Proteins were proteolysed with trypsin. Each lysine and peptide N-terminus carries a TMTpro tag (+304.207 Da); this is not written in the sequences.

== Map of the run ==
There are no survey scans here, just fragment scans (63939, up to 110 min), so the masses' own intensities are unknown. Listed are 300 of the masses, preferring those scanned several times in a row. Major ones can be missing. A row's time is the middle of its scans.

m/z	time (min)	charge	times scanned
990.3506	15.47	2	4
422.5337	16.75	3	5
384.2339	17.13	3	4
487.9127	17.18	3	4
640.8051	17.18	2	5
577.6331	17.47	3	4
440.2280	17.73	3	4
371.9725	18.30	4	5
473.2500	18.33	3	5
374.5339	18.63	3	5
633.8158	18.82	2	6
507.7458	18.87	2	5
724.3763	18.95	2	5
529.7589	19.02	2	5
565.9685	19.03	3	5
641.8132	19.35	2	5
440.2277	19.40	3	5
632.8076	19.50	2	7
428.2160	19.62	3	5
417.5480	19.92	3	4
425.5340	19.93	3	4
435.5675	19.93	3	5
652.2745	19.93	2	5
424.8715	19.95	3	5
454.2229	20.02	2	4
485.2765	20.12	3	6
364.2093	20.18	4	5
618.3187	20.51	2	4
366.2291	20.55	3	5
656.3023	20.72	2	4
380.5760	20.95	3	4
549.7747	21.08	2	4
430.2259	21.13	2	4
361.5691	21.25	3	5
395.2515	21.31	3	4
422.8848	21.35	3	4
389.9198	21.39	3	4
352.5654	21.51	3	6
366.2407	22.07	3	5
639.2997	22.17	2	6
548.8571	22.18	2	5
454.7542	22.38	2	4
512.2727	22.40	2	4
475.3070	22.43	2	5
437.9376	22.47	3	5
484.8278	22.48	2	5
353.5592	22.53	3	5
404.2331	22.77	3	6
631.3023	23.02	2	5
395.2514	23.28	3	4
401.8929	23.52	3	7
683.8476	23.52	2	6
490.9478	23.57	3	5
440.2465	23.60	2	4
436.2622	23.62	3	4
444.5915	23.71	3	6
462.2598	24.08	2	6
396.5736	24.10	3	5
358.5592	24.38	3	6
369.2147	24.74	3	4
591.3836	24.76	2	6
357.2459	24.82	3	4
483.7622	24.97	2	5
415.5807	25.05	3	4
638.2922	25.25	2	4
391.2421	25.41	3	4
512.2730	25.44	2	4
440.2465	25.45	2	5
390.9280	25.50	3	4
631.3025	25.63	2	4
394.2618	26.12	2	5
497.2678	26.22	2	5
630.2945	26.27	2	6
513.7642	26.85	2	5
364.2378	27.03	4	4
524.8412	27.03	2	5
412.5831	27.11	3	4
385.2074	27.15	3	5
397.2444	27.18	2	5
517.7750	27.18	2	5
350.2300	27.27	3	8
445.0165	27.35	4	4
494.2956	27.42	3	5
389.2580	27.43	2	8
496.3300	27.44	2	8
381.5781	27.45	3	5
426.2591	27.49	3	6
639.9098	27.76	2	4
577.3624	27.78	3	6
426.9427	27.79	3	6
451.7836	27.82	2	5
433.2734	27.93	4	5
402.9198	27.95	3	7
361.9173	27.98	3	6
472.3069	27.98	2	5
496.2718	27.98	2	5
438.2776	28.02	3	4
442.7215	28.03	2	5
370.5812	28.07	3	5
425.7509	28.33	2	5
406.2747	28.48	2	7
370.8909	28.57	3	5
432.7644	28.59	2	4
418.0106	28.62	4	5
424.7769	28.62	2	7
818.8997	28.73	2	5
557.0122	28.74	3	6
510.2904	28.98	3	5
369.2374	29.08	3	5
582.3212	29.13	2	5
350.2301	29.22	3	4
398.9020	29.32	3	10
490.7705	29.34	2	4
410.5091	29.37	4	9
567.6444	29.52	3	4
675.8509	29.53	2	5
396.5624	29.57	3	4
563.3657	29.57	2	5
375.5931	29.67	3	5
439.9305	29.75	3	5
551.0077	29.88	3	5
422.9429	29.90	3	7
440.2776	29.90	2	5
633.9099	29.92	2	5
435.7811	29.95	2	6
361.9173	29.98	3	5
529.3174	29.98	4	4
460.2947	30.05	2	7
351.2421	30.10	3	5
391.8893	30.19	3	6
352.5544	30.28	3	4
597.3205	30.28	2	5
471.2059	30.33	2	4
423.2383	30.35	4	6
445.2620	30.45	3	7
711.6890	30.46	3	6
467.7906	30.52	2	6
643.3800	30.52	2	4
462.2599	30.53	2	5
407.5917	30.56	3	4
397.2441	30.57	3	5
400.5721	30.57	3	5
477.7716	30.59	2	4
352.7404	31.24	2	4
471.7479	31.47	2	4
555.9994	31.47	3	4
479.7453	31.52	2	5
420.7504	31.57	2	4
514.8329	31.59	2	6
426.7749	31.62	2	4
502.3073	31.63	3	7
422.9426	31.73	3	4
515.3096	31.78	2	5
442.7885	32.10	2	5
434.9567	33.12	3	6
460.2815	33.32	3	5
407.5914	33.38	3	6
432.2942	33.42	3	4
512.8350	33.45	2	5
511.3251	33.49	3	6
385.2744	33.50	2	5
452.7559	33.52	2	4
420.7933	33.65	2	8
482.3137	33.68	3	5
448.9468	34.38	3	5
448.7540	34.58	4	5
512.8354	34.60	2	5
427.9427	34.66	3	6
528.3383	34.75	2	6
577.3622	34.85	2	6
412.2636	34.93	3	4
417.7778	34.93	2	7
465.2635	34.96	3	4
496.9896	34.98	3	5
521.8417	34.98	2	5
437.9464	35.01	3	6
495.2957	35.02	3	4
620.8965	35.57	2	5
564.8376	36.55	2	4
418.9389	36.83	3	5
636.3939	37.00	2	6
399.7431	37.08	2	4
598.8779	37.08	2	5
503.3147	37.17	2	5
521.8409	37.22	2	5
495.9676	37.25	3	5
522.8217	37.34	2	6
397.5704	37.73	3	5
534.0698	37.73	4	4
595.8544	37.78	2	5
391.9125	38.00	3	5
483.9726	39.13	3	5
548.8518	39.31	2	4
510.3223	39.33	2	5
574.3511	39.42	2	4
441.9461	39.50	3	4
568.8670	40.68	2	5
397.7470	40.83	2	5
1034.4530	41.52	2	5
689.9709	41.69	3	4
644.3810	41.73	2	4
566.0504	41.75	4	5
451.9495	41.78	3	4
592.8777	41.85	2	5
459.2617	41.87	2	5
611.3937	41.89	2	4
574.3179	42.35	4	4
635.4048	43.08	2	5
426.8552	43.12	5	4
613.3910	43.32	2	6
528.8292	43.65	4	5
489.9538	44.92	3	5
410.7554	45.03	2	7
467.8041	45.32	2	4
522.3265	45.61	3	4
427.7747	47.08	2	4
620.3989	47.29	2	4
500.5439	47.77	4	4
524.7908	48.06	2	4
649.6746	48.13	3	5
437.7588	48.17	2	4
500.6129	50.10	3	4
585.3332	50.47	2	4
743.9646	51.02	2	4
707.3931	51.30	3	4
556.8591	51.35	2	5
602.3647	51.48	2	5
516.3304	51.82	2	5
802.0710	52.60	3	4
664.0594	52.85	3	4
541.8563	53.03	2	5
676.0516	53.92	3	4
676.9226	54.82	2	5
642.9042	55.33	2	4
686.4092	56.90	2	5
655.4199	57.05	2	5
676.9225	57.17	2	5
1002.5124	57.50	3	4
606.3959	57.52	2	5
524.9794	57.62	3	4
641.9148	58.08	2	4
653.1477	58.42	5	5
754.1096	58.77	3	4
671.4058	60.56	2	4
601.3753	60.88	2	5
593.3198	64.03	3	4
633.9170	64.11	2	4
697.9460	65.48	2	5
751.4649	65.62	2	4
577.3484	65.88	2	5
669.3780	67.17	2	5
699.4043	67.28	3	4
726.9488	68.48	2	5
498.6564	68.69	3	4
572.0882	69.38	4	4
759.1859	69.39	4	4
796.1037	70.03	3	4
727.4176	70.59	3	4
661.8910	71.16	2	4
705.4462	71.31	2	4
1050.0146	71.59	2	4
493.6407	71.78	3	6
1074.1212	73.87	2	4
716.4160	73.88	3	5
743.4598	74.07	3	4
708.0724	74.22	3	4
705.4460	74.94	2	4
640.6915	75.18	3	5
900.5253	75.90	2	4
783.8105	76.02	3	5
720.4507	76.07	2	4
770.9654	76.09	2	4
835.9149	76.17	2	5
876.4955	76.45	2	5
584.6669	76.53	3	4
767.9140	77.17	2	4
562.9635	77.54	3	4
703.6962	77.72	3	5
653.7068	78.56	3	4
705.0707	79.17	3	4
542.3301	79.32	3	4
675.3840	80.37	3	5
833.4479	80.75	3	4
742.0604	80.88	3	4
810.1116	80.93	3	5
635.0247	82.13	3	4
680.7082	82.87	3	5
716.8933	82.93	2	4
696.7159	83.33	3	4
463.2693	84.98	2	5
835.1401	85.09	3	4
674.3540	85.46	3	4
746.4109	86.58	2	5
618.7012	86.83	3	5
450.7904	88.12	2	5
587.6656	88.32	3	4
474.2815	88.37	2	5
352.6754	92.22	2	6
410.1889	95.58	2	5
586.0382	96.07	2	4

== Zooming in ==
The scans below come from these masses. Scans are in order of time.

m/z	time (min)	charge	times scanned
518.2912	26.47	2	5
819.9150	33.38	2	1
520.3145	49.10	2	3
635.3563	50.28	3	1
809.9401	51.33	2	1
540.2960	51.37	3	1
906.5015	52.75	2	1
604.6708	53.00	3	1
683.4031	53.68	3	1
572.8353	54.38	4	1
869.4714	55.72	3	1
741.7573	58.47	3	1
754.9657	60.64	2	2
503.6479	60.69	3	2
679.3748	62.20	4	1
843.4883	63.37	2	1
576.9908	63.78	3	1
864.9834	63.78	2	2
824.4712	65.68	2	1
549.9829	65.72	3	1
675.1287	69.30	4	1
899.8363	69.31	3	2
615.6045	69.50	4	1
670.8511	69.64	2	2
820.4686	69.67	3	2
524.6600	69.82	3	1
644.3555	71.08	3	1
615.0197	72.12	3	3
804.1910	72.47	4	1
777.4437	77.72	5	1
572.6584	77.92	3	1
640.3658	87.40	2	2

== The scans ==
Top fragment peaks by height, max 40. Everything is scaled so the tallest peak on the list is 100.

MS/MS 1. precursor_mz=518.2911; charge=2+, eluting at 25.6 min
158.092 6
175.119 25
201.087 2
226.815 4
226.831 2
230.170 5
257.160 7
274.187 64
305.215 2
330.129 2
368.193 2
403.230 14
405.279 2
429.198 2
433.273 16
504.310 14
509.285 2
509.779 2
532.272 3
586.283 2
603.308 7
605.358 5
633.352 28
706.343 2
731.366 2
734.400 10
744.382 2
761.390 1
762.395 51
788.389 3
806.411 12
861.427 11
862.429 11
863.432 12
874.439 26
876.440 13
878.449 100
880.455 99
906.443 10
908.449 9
What each peak is: nothing assigned
What it could be: unassigned

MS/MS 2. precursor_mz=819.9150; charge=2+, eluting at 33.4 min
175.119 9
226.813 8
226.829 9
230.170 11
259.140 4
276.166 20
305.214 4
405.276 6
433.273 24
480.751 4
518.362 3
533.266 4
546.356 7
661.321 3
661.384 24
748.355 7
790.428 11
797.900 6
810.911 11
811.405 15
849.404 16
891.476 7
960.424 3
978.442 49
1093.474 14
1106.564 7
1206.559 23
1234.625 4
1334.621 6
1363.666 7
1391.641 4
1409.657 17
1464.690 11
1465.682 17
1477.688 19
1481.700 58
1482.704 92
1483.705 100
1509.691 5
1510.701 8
What each peak is: 175.119 y1 | 259.140 y2-NH3 | 276.166 y2 | 305.214 whole tag | 405.276 a1 | 433.273 b1 | 518.362 a2 | 533.266 y4 | 546.356 b2 | 661.321 y5 | 661.384 b3 | 748.355 y6 | 790.428 b4 | 810.911 precursor-H2O^2 | 811.405 precursor-NH3^2 | 849.404 y7 | 891.476 b5 | 978.442 y8 | 1093.474 y9 | 1106.564 b7 | 1206.559 y10 | 1234.625 b8 | 1363.666 b9
What it could be: {"QLDETSQQETR": "very strong, 99%"}

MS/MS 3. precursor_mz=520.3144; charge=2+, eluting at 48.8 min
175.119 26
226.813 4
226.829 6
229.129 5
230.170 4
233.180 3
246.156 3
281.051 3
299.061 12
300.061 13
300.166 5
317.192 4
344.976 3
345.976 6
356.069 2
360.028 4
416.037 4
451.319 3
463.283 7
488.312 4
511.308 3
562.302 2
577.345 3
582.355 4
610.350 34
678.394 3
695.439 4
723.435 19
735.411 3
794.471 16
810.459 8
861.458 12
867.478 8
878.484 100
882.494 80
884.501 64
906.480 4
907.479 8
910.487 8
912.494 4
What each peak is: 175.119 y1 | 229.129 y2-NH3 | 246.156 y2 | 300.166 y3-NH3 | 317.192 y3 | 463.283 b2 | 511.308 precursor-H2O^2 | 577.345 y5 | 582.355 a3 | 610.350 b3 | 678.394 y6 | 695.439 a4 | 723.435 b4 | 794.471 b5
What it could be: {"GTFIAAR": "strong, 95%"}

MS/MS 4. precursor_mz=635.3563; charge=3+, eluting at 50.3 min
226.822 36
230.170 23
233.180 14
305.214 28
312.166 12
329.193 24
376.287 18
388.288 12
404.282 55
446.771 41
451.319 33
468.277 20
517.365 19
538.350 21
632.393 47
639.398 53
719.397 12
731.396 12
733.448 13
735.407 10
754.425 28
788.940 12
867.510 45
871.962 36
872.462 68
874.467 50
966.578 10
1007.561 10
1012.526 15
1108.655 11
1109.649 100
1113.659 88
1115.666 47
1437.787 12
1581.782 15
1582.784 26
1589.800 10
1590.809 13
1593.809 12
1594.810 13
What each peak is: 305.214 whole tag | 312.166 y3-NH3 | 329.193 y3 | 446.771 y5^2 | 468.277 b1 | 1007.561 y6 | 1012.526 b7
What it could be: {"YAGTTVDMKPGR": "strong, 90%"}

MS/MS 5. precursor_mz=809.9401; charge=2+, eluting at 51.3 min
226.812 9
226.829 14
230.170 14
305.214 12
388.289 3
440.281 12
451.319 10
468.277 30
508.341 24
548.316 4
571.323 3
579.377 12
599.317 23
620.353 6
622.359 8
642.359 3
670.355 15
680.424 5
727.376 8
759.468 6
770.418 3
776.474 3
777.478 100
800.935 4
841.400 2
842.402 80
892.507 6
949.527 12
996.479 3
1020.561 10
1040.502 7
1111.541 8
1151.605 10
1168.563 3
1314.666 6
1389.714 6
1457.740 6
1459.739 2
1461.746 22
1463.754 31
What each peak is: 305.214 whole tag | 440.281 a1 | 451.319 y1 | 468.277 b1 | 508.341 y2 | 571.323 a2 | 579.377 y3 | 599.317 b2 | 642.359 a3 | 670.355 b3 | 680.424 y4 | 727.376 b4 | 759.468 y5-H2O | 777.478 y5 | 800.935 precursor-H2O^2 | 842.402 b5 | 892.507 y6 | 949.527 y7 | 1020.561 y8 | 1040.502 b7 | 1111.541 b8 | 1151.605 y9 | 1168.563 b9
What it could be: {"YMAGDPTAGK": "very strong, 99%"}

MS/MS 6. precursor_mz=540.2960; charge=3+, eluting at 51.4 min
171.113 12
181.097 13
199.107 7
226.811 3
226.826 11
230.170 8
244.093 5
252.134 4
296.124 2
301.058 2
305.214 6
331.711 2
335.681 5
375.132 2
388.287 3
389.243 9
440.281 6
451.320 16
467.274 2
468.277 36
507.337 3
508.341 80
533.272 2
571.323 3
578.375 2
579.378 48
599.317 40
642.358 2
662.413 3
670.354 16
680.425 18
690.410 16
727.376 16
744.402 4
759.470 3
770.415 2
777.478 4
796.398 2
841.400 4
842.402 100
The same neutral mass as scan 5, in a different charge state and at about the same time. The peaks in common include scan 5's b3, b4, b5, y1, y2, y3, y4 and y5.
What each peak is: 171.113 PT-CO internal | 181.097 PT-H2O internal | 199.107 PT internal | 244.093 AGD internal | 305.214 whole tag | 331.711 y4-H2O^2 | 375.132 MAGD internal | 389.243 y5^2 | 440.281 a1 | 451.320 y1 | 468.277 b1 | 508.341 y2 | 571.323 a2 | 579.378 y3 | 599.317 b2 | 642.358 a3 | 662.413 y4-H2O | 670.354 b3 | 680.425 y4 | 727.376 b4 | 759.470 y5-H2O | 777.478 y5 | 842.402 b5
What it could be: {"YMAGDPTAGK": "very strong, 99%"}

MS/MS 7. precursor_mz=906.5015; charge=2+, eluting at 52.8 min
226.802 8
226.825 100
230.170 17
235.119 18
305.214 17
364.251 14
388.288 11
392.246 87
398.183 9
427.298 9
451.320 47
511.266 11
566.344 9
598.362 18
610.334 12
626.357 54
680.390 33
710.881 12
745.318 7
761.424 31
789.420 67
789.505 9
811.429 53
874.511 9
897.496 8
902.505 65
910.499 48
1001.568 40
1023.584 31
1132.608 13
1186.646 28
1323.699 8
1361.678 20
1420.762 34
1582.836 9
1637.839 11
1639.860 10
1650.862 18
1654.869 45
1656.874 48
What each peak is: 235.119 PH internal | 305.214 whole tag | 364.251 a1 | 392.246 b1 | 398.183 PHY internal | 451.320 y1 | 511.266 PHYI internal | 566.344 y2 | 598.362 a3 | 610.334 PHYIV internal | 626.357 b3 | 680.390 y3 | 710.881 y9^2 | 761.424 a4 | 789.420 b4 | 811.429 y4 | 874.511 a5 | 897.496 precursor-H2O^2 | 902.505 b5 | 910.499 y5 | 1001.568 b6 | 1023.584 y6 | 1132.608 b7 | 1186.646 y7 | 1323.699 y8 | 1361.678 b9 | 1420.762 y9
What it could be: {"SPHYIVMNDK": "very strong, 99%"}

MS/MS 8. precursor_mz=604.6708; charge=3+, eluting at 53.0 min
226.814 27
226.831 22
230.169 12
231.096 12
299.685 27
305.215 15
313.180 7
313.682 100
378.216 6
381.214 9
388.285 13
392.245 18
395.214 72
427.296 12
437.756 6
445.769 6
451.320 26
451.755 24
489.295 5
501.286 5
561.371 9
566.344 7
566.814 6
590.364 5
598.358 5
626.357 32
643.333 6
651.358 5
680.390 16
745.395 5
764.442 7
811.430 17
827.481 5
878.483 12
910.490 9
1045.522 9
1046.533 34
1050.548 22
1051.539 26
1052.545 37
The same neutral mass as scan 7, in a different charge state and at about the same time. The peaks in common include scan 7's b1, b3, y1, y2, y3, y4 and y5.
What each peak is: 305.215 whole tag | 313.682 b3^2 | 392.245 b1 | 395.214 b4^2 | 451.320 y1 | 451.755 b5^2 | 489.295 b2 | 501.286 b6^2 | 566.344 y2 | 566.814 b7^2 | 598.358 a3 | 626.357 b3 | 680.390 y3 | 811.430 y4 | 910.490 y5
What it could be: {"SPHYIVMNDK": "very strong, 99%"}

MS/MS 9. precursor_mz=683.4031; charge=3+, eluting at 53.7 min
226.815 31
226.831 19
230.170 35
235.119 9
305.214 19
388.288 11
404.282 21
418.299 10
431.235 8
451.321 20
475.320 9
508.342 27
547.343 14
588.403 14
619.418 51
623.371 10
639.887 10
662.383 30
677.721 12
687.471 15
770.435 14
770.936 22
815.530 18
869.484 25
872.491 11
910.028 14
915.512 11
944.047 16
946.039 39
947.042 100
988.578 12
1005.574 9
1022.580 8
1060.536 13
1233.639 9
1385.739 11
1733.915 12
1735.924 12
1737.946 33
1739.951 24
What each peak is: 305.214 whole tag | 418.299 b1 | 451.321 y1 | 508.342 y2 | 547.343 b2 | 623.371 y3 | 639.887 b6^2 | 770.435 y4 | 770.936 b8^2
What it could be: {"LENKGQFDGK": "very strong, 99%"}
Further peaks fit a co-eluting peptide: VALVQPHEPGATTVPAR (3+), giving 475.320 b2 | 588.403 b3 | 687.471 b4 | 815.530 b5 | 869.484 y9

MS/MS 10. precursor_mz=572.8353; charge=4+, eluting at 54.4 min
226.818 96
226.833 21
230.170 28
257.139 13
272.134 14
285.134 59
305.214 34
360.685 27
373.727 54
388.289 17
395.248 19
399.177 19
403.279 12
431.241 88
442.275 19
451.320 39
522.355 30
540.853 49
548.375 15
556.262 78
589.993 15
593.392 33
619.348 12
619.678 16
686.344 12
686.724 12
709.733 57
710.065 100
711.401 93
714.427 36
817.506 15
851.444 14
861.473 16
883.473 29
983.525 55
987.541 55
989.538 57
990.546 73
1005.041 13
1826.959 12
What each peak is: 305.214 whole tag | 373.727 b4^2 | 431.241 b5^2 | 451.320 y1 | 522.355 y2 | 593.392 y3 | 714.427 y7^2 | 861.473 b5
What it could be: {"GRLDDSWKEAAK": "strong, 90%"}

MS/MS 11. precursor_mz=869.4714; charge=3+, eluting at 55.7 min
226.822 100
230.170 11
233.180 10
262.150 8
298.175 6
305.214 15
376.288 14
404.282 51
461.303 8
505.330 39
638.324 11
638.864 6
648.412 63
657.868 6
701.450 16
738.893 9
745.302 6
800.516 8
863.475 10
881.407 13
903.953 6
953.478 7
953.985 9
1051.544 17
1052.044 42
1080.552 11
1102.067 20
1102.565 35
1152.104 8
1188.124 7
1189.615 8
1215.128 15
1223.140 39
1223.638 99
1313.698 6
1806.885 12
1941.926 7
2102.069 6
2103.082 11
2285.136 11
What each peak is: 262.150 y2 | 298.175 TPV internal | 305.214 whole tag | 376.288 a1 | 404.282 b1 | 505.330 b2 | 638.324 y5 | 701.450 b4 | 738.893 y9^2 | 800.516 b5 | 863.475 precursor-H2O^3 | 881.407 y7 | 903.953 y12^2 | 953.478 y13^2 | 953.985 y13^2 isotope | 1051.544 y15^2 | 1052.044 y15^2 isotope | 1102.067 y16^2 | 1102.565 y16^2 isotope | 1313.698 y8 | 1806.885 y12 | 2102.069 y15 | 2103.082 y15 isotope
What it could be: {"VTPVVNSEYKNENYVSR": "very strong, 99%"}

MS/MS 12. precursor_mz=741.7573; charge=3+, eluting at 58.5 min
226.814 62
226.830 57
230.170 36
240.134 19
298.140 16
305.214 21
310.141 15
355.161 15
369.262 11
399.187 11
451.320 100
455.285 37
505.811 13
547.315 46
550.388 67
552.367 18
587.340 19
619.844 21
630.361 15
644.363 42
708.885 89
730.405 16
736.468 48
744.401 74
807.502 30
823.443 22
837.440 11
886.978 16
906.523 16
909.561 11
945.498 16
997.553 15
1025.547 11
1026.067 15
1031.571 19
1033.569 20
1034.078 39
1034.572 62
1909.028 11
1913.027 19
What each peak is: 305.214 whole tag | 369.262 b1^2 | 451.320 y1 | 455.285 b3^2 | 505.811 b4^2 | 550.388 y2 | 587.340 b5^2 | 644.363 b6^2 | 708.885 b7^2 | 736.468 y3 | 744.401 b8^2 | 807.502 y4 | 837.440 b9^2 | 886.978 b10^2 | 909.561 b3 | 1033.569 y6-NH3
What it could be: {"KGDTYNEAWVK": "very strong, 99%"}

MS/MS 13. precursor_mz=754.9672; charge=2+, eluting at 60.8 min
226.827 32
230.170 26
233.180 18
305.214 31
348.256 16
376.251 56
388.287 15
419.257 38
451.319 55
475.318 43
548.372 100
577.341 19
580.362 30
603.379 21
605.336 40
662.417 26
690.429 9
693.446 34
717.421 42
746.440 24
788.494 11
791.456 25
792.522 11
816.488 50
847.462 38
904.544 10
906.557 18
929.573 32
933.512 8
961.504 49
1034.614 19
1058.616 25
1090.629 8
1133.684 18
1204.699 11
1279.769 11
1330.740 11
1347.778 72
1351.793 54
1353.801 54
What each peak is: 305.214 whole tag | 348.256 a1 | 376.251 b1 | 451.319 y1 | 475.318 b2 | 580.362 y2 | 603.379 b3 | 693.446 y3 | 717.421 b4 | 788.494 a5 | 792.522 y4 | 816.488 b5 | 906.557 y5 | 929.573 b6 | 1034.614 y6 | 1058.616 b7 | 1133.684 y7
What it could be: {"AVQNVLEK": "very strong, 99%"}
Further peaks fit a co-eluting peptide: NWIENPK (2+), giving 548.372 y2 | 605.336 b2 | 662.417 y3 | 791.456 y4 | 847.462 b4 | 904.544 y5 | 961.504 b5

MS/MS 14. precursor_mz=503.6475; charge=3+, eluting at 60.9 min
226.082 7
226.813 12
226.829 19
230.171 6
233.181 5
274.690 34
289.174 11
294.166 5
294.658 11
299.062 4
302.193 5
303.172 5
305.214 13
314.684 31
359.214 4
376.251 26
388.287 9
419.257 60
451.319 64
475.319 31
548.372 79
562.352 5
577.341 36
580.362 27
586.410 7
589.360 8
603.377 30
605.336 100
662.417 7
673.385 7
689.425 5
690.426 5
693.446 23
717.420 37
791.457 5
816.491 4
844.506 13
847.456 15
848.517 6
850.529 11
The same neutral mass as scan 13, in a different charge state and at about the same time. Recurring here: that scan's b1, b2, b3, b4, b5, y1, y2 and y3.
What each peak is: 305.214 whole tag | 376.251 b1 | 451.319 y1 | 475.319 b2 | 562.352 y2-H2O | 580.362 y2 | 603.377 b3 | 689.425 a4 | 693.446 y3 | 717.420 b4 | 816.491 b5
What it could be: {"AVQNVLEK": "very strong, 99%"}

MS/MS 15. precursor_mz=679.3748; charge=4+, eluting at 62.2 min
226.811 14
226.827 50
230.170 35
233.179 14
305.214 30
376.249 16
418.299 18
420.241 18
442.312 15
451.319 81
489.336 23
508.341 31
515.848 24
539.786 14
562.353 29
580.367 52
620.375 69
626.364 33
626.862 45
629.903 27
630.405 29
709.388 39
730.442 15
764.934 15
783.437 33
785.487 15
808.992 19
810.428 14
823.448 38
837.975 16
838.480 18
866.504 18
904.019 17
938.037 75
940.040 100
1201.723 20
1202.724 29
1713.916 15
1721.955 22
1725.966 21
What each peak is: 305.214 whole tag | 418.299 b1 | 442.312 y2^2 | 451.319 y1 | 515.848 y3^2 | 562.353 b3 | 580.367 y4^2 | 629.903 y5^2 | 630.405 y5^2 isotope | 709.388 b4 | 810.428 b5 | 837.975 y9^2 | 838.480 y9^2 isotope
What it could be: {"LSGM(+15.99)TGTADTEAVEFKK isolated at M+1": "strong, 90%"}

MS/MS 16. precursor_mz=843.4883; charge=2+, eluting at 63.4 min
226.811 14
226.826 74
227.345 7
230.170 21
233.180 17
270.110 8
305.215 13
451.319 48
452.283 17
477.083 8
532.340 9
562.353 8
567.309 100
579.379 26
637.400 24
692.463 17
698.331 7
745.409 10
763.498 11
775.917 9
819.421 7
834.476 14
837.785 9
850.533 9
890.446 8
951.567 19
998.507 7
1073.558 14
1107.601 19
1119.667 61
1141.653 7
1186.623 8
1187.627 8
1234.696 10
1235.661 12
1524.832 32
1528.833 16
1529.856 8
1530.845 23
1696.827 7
What each peak is: 305.215 whole tag | 451.319 y1 | 452.283 b1 | 562.353 y2-NH3 | 567.309 b2 | 579.379 y2 | 692.463 y3 | 763.498 y4 | 834.476 precursor-H2O^2 | 850.533 y5 | 1107.601 b8 | 1119.667 y8 | 1234.696 y9 | 1235.661 b9
What it could be: {"FDPATSAIQK": "very strong, 99%"}

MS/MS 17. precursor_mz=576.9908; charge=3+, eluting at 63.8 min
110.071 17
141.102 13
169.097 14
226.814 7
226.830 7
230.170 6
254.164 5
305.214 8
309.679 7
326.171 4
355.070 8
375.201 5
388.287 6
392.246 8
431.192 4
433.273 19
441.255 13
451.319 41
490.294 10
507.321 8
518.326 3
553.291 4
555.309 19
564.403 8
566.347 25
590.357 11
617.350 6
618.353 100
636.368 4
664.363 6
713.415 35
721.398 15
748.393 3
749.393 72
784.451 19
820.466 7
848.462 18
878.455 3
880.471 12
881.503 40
What each peak is: 141.102 PA-CO internal | 169.097 PA internal | 305.214 whole tag | 431.192 PAFD internal | 433.273 b1 | 441.255 y5^2 | 451.319 y1 | 490.294 b2 | 566.347 y2 | 590.357 a3 | 618.353 b3 | 713.415 y3 | 721.398 a4 | 749.393 b4 | 784.451 y4 | 820.466 a5 | 848.462 b5 | 881.503 y5
What it could be: {"QGQMVPAFDK": "very strong, 99%"}

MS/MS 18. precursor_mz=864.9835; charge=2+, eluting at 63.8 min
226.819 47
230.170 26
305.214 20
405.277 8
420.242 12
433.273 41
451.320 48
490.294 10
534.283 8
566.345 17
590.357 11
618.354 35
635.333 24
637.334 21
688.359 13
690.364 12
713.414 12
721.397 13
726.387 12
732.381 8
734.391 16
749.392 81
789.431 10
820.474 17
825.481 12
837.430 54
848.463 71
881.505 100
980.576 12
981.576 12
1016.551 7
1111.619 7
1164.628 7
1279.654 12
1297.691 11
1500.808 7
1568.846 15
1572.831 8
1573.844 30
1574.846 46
The same neutral mass as scan 17, in a different charge state and at about the same time. Shared peaks include scan 17's b2, b3, b4, b5, y1, y2, y3 and y5.
What each peak is: 305.214 whole tag | 405.277 a1 | 433.273 b1 | 451.320 y1 | 490.294 b2 | 566.345 y2 | 590.357 a3 | 618.354 b3 | 713.414 y3 | 721.397 a4 | 749.392 b4 | 848.463 b5 | 881.505 y5 | 980.576 y6 | 981.576 y6 isotope | 1016.551 b7 | 1111.619 y7
What it could be: {"QGQMVPAFDK": "very strong, 99%"}

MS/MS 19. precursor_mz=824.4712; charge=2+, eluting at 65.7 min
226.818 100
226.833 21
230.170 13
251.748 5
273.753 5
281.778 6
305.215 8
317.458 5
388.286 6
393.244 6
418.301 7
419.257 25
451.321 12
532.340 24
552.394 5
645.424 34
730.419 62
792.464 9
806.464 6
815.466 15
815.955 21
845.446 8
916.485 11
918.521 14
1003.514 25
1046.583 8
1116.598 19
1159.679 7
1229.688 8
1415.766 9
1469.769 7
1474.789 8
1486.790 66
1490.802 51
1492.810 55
What each peak is: 305.215 whole tag | 419.257 b1 | 532.340 b2 | 645.424 b3 | 730.419 y6 | 815.466 precursor-H2O^2 | 815.955 precursor-NH3^2 | 845.446 y7 | 916.485 y8 | 918.521 b6 | 1003.514 y9 | 1046.583 b7 | 1116.598 y10 | 1229.688 y11
What it could be: {"NLLSADQLQSVR": "very strong, 99%"}

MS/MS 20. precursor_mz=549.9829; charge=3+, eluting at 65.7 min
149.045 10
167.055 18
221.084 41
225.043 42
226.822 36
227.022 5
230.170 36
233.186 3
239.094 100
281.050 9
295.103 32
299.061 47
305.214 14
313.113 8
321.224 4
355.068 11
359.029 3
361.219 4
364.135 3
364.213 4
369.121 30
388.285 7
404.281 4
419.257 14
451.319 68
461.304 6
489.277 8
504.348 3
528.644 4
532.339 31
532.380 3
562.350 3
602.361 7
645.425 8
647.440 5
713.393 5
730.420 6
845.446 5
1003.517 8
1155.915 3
Same neutral mass as scan 19, at another charge and at about the same time. The peaks in common include scan 19's b1, b2, b3, y6, y7 and y9.
What each peak is: 305.214 whole tag | 361.219 y3 | 419.257 b1 | 489.277 y4 | 504.348 a2 | 532.339 b2 | 602.361 y5 | 645.425 b3 | 713.393 y6-NH3 | 730.420 y6 | 845.446 y7 | 1003.517 y9
What it could be: {"NLLSADQLQSVR": "strong, 90%"}

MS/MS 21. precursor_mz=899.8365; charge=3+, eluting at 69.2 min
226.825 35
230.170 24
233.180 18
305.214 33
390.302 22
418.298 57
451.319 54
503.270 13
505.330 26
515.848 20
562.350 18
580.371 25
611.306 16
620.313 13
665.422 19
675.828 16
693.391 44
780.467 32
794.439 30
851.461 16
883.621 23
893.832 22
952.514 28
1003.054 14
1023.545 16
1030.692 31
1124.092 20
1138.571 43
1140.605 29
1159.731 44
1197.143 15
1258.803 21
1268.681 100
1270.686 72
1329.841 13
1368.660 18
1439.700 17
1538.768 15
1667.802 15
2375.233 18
What each peak is: 305.214 whole tag | 390.302 a1 | 418.298 b1 | 451.319 y1 | 505.330 b2 | 515.848 y3^2 | 562.350 b3 | 580.371 y4^2 | 665.422 y6^2 | 693.391 b4 | 780.467 y8^2 | 794.439 b5 | 851.461 b6 | 883.621 y2 | 893.832 precursor-H2O^3 | 952.514 b7 | 1003.054 y13^2 | 1023.545 b8 | 1030.692 y3 | 1124.092 b16^2 | 1138.571 b9 | 1140.605 y16^2 | 1159.731 y4 | 1258.803 y5 | 1329.841 y6 | 1368.660 b11 | 1439.700 b12 | 1538.768 b13 | 1667.802 b14
What it could be: {"LSGMTGTADTEAVEFKK": "very strong, 99%"}

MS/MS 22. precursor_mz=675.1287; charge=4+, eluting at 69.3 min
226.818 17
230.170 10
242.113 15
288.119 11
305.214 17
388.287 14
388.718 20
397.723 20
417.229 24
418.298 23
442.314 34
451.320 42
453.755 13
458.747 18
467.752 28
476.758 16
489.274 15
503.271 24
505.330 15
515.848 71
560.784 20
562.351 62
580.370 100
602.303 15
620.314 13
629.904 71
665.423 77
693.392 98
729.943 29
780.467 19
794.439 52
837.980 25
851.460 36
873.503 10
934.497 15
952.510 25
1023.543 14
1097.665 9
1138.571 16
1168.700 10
The same neutral mass as scan 21, in a different charge state and at about the same time. The peaks in common include that scan's b7, b8, b9, y1, y3^2, y4^2, y6^2 and y8^2.
What each peak is: 288.119 TAD internal | 305.214 whole tag | 418.298 b1 | 442.314 y2^2 | 451.320 y1 | 505.330 b2 | 515.848 y3^2 | 562.351 b3 | 580.370 y4^2 | 629.904 y5^2 | 665.423 y6^2 | 693.392 b4 | 729.943 y7^2 | 780.467 y8^2 | 794.439 b5 | 837.980 y9^2 | 851.460 b6 | 873.503 y10^2 | 934.497 b7-H2O | 952.510 b7 | 1023.543 b8 | 1138.571 b9
What it could be: {"LSGMTGTADTEAVEFKK": "very strong, 99%"}

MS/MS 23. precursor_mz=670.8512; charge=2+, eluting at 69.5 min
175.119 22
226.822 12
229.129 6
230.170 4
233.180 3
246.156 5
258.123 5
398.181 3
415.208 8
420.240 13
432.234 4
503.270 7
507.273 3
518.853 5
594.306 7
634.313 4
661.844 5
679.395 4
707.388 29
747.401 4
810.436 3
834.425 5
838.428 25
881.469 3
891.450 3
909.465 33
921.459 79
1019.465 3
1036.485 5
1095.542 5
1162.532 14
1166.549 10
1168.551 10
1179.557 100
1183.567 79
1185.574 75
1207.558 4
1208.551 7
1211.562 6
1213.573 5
What each peak is: 175.119 y1 | 229.129 y2-NH3 | 246.156 y2 | 258.123 AW internal | 415.208 y3-NH3 | 420.240 b1 | 432.234 y3 | 503.270 y4 | 507.273 b2 | 594.306 b3 | 634.313 y5 | 661.844 precursor-H2O^2 | 679.395 a4 | 707.388 b4 | 747.401 y6 | 810.436 a5 | 834.425 y7 | 838.428 b5 | 881.469 a6 | 891.450 b6-H2O | 909.465 b6 | 921.459 y8 | 1095.542 b7
What it could be: {"DSSLMAWAR": "very strong, 99%"}

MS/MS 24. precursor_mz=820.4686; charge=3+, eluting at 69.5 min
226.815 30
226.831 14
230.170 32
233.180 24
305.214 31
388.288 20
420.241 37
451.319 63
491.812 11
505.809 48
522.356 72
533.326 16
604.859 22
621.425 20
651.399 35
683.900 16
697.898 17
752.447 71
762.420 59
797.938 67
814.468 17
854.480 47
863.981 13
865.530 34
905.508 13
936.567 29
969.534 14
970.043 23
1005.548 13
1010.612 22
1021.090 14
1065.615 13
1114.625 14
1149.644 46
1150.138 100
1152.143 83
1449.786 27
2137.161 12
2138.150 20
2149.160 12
What each peak is: 305.214 whole tag | 420.241 b1 | 451.319 y1 | 505.809 b4^2 | 522.356 y2 | 604.859 b6^2 | 651.399 y3 | 697.898 b7^2 | 752.447 y4 | 762.420 b8^2 | 797.938 b9^2 | 814.468 precursor-H2O^3 | 854.480 b10^2 | 865.530 y5 | 936.567 y6 | 969.534 b12^2 | 970.043 b12^2 isotope | 1010.612 b4 | 1065.615 y7 | 1449.786 y10
What it could be: {"DTGKPTWEALTEAK": "very strong, 99%"}

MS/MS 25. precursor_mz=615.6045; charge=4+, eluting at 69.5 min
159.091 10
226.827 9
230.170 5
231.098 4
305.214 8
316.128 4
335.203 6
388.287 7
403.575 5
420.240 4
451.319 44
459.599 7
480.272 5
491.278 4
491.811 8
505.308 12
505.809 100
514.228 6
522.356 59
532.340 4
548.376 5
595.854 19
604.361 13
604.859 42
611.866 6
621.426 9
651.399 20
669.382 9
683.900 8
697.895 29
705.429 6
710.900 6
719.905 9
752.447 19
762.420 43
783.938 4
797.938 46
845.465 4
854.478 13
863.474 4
Same neutral mass as scan 24, in a different charge state and at about the same time. Recurring here: that scan's b7^2, b8^2, b9^2, b10^2, y1, y2, y3 and y4.
What each peak is: 159.091 imm. W | 231.098 TE internal | 305.214 whole tag | 316.128 WE internal | 420.240 b1 | 451.319 y1 | 505.809 b4^2 | 514.228 PTWE internal | 522.356 y2 | 595.854 b6-H2O^2 | 604.859 b6^2 | 651.399 y3 | 697.895 b7^2 | 752.447 y4 | 762.420 b8^2 | 797.938 b9^2 | 854.478 b10^2
What it could be: {"DTGKPTWEALTEAK": "very strong, 99%"}

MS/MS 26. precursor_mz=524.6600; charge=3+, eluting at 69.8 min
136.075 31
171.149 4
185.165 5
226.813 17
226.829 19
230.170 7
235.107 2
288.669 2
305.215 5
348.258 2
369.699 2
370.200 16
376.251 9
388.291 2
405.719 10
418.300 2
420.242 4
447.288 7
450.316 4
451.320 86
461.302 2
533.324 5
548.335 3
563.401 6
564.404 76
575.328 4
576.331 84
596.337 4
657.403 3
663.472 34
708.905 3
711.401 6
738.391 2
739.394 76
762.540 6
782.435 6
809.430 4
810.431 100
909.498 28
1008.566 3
What each peak is: 136.075 imm. Y | 235.107 YA internal | 305.215 whole tag | 348.258 a1 | 376.251 b1 | 447.288 b2 | 451.320 y1 | 548.335 a3 | 564.404 y2 | 576.331 b3 | 663.472 y3 | 711.401 a4 | 739.394 b4 | 762.540 y4 | 782.435 a5 | 810.431 b5 | 909.498 b6 | 1008.566 b7
What it could be: {"AAEYAVVLK": "very strong, 99%"}

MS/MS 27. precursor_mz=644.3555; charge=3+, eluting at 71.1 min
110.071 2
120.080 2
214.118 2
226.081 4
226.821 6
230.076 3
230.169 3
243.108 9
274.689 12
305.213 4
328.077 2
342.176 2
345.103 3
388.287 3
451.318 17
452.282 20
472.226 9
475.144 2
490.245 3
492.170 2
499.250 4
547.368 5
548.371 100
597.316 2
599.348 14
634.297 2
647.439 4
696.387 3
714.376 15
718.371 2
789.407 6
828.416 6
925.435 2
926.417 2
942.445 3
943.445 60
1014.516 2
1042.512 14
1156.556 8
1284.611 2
What each peak is: 120.080 imm. F | 214.118 VN internal | 230.076 DN internal | 243.108 NQ internal | 274.689 y2^2 | 305.213 whole tag | 342.176 VNQ internal | 345.103 DND internal | 451.318 y1 | 452.282 b1 | 492.170 FDND internal | 548.371 y2 | 599.348 b2 | 647.439 y3 | 714.376 b3 | 828.416 b4 | 925.435 b5-H2O | 926.417 b5-NH3 | 943.445 b5 | 1014.516 a6 | 1042.512 b6 | 1156.556 b7 | 1284.611 b8
What it could be: {"FFDNDVNQVPK": "very strong, 99%"}

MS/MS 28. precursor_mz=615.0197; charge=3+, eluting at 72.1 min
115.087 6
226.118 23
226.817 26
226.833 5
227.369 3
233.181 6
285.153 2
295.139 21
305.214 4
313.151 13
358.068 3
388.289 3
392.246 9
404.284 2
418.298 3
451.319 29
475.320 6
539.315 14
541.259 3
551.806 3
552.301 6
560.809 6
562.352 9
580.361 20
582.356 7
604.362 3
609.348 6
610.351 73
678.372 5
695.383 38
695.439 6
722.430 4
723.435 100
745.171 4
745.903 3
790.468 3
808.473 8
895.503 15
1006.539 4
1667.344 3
What each peak is: 226.118 PQ internal | 295.139 PQS-H2O internal | 305.214 whole tag | 313.151 PQS internal | 392.246 b1 | 451.319 y1 | 539.315 b2 | 541.259 PQSID internal | 551.806 y7-H2O^2 | 552.301 y7-NH3^2 | 560.809 y7^2 | 562.352 y2-H2O | 580.361 y2 | 582.356 a3 | 609.348 precursor-NH3^3 | 610.351 b3 | 695.383 y3 | 695.439 a4 | 723.435 b4 | 790.468 y4-H2O | 808.473 y4 | 895.503 y5 | 1006.539 y6-NH3
What it could be: {"SFALPQSIDEK": "very strong, 99%"}

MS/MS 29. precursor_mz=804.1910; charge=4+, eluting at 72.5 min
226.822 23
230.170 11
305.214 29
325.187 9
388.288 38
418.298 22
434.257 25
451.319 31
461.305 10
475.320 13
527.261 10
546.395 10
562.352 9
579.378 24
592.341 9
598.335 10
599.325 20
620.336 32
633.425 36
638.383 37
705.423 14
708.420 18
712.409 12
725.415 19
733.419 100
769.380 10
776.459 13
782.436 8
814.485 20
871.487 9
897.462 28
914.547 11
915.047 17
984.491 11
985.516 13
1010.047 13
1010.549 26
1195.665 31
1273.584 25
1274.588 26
What each peak is: 305.214 whole tag | 325.187 PLN internal | 418.298 b1 | 451.319 y1 | 475.320 b2 | 546.395 LK internal | 562.352 y2-NH3 | 579.378 y2 | 598.335 y7^2 | 633.425 SLK internal | 638.383 b3 | 708.420 y3 | 725.415 b4 | 782.436 b5 | 814.485 y8^2 | 871.487 y4 | 897.462 b6 | 914.547 y10^2 | 915.047 y10^2 isotope | 984.491 b7 | 1010.047 b14^2 | 1010.549 b14^2 isotope | 1195.665 y7 | 1273.584 b10 | 1274.588 b10 isotope
What it could be: {"IGYSGDSSSDISLKPLNYEQK": "very strong, 99%"}

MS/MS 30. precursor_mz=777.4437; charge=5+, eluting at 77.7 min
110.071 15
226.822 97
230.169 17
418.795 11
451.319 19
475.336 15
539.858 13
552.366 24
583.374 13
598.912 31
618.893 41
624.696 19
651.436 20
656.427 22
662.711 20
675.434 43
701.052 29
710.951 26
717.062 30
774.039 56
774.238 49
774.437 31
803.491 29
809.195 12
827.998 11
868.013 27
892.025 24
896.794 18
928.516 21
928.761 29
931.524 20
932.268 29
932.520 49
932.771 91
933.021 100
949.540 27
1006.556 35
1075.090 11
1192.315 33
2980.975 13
What each peak is: 110.071 imm. H | 418.795 b2^2 | 451.319 y1 | 475.336 b3^2 | 539.858 b4^2 | 552.366 y2 | 583.374 b5^2 | 598.912 y5^2 | 618.893 b6^2 | 624.696 b12^3 | 651.436 y3 | 656.427 y6^2 | 662.711 b13^3 | 675.434 b7^2 | 701.052 b14^3 | 710.951 b8^2 | 717.062 y14^3 | 774.039 precursor-NH3^5 | 774.238 precursor-NH3^5 isotope | 774.437 precursor-NH3^5 2nd isotope | 803.491 b10^2 | 827.998 y9^2 | 868.013 b11^2 | 892.025 y11^2 | 949.540 y12^2 | 1006.556 y13^2 | 1075.090 y14^2
What it could be: {"KVLESAIANAEHNDGADIDDLKVTK": "very strong, 99%"}

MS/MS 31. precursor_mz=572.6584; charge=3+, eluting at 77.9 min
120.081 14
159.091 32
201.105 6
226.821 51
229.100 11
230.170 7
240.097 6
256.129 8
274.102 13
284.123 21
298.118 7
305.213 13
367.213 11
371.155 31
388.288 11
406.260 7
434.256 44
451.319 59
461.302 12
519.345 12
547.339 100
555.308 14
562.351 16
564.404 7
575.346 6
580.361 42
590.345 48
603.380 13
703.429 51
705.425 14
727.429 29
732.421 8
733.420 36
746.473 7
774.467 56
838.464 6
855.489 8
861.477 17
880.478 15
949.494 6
What each peak is: 120.081 imm. F | 159.091 imm. W | 305.213 whole tag | 406.260 a1 | 434.256 b1 | 451.319 y1 | 519.345 a2 | 547.339 b2 | 562.351 y2-H2O | 580.361 y2 | 705.425 a3 | 727.429 y3 | 733.420 b3 | 838.464 y4-NH3 | 855.489 y4 | 861.477 b4
What it could be: {"ELWQQFEK": "very strong, 99%"}

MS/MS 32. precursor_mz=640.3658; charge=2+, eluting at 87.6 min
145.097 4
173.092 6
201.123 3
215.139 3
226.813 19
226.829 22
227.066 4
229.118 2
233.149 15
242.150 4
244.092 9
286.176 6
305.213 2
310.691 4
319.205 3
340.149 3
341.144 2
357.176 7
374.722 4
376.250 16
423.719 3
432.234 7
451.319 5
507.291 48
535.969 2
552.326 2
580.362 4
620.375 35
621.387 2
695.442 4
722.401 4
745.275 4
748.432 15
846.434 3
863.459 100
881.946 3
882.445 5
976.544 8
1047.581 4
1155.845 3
What each peak is: 145.097 AT-CO internal | 173.092 AT internal | 201.123 DI-CO internal | 215.139 y2-H2O | 229.118 DI internal | 233.149 y2 | 242.150 LQ internal | 244.092 QD internal | 286.176 y3-H2O | 305.213 whole tag | 357.176 LQD internal | 376.250 b1 | 507.291 b2 | 620.375 b3 | 748.432 b4 | 846.434 b5-NH3 | 863.459 b5 | 976.544 b6 | 1047.581 b7
What it could be: {"AMLQDIATL": "very strong, 99%"}

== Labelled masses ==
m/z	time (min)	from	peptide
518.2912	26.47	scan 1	unknown
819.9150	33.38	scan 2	QLDETSQQETR
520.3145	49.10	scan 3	GTFIAAR
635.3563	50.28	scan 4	YAGTTVDMKPGR
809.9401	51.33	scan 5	YMAGDPTAGK
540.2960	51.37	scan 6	YMAGDPTAGK
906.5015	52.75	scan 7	SPHYIVMNDK
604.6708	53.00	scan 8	SPHYIVMNDK
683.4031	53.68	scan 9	LENKGQFDGK
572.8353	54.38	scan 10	GRLDDSWKEAAK
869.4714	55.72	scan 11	VTPVVNSEYKNENYVSR
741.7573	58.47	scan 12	KGDTYNEAWVK
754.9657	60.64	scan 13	AVQNVLEK
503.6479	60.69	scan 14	AVQNVLEK
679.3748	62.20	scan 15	LSGM(+15.99)TGTADTEAVEFKK isolated at M+1
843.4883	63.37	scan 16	FDPATSAIQK
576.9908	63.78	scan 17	QGQMVPAFDK
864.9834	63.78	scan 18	QGQMVPAFDK
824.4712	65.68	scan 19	NLLSADQLQSVR
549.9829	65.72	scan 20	NLLSADQLQSVR
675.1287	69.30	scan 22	LSGMTGTADTEAVEFKK
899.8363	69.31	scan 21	LSGMTGTADTEAVEFKK
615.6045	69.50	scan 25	DTGKPTWEALTEAK
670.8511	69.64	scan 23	DSSLMAWAR
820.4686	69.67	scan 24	DTGKPTWEALTEAK
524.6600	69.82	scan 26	AAEYAVVLK
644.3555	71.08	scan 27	FFDNDVNQVPK
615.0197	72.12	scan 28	SFALPQSIDEK
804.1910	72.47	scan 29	IGYSGDSSSDISLKPLNYEQK
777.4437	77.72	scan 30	KVLESAIANAEHNDGADIDDLKVTK
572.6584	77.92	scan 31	ELWQQFEK
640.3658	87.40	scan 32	AMLQDIATL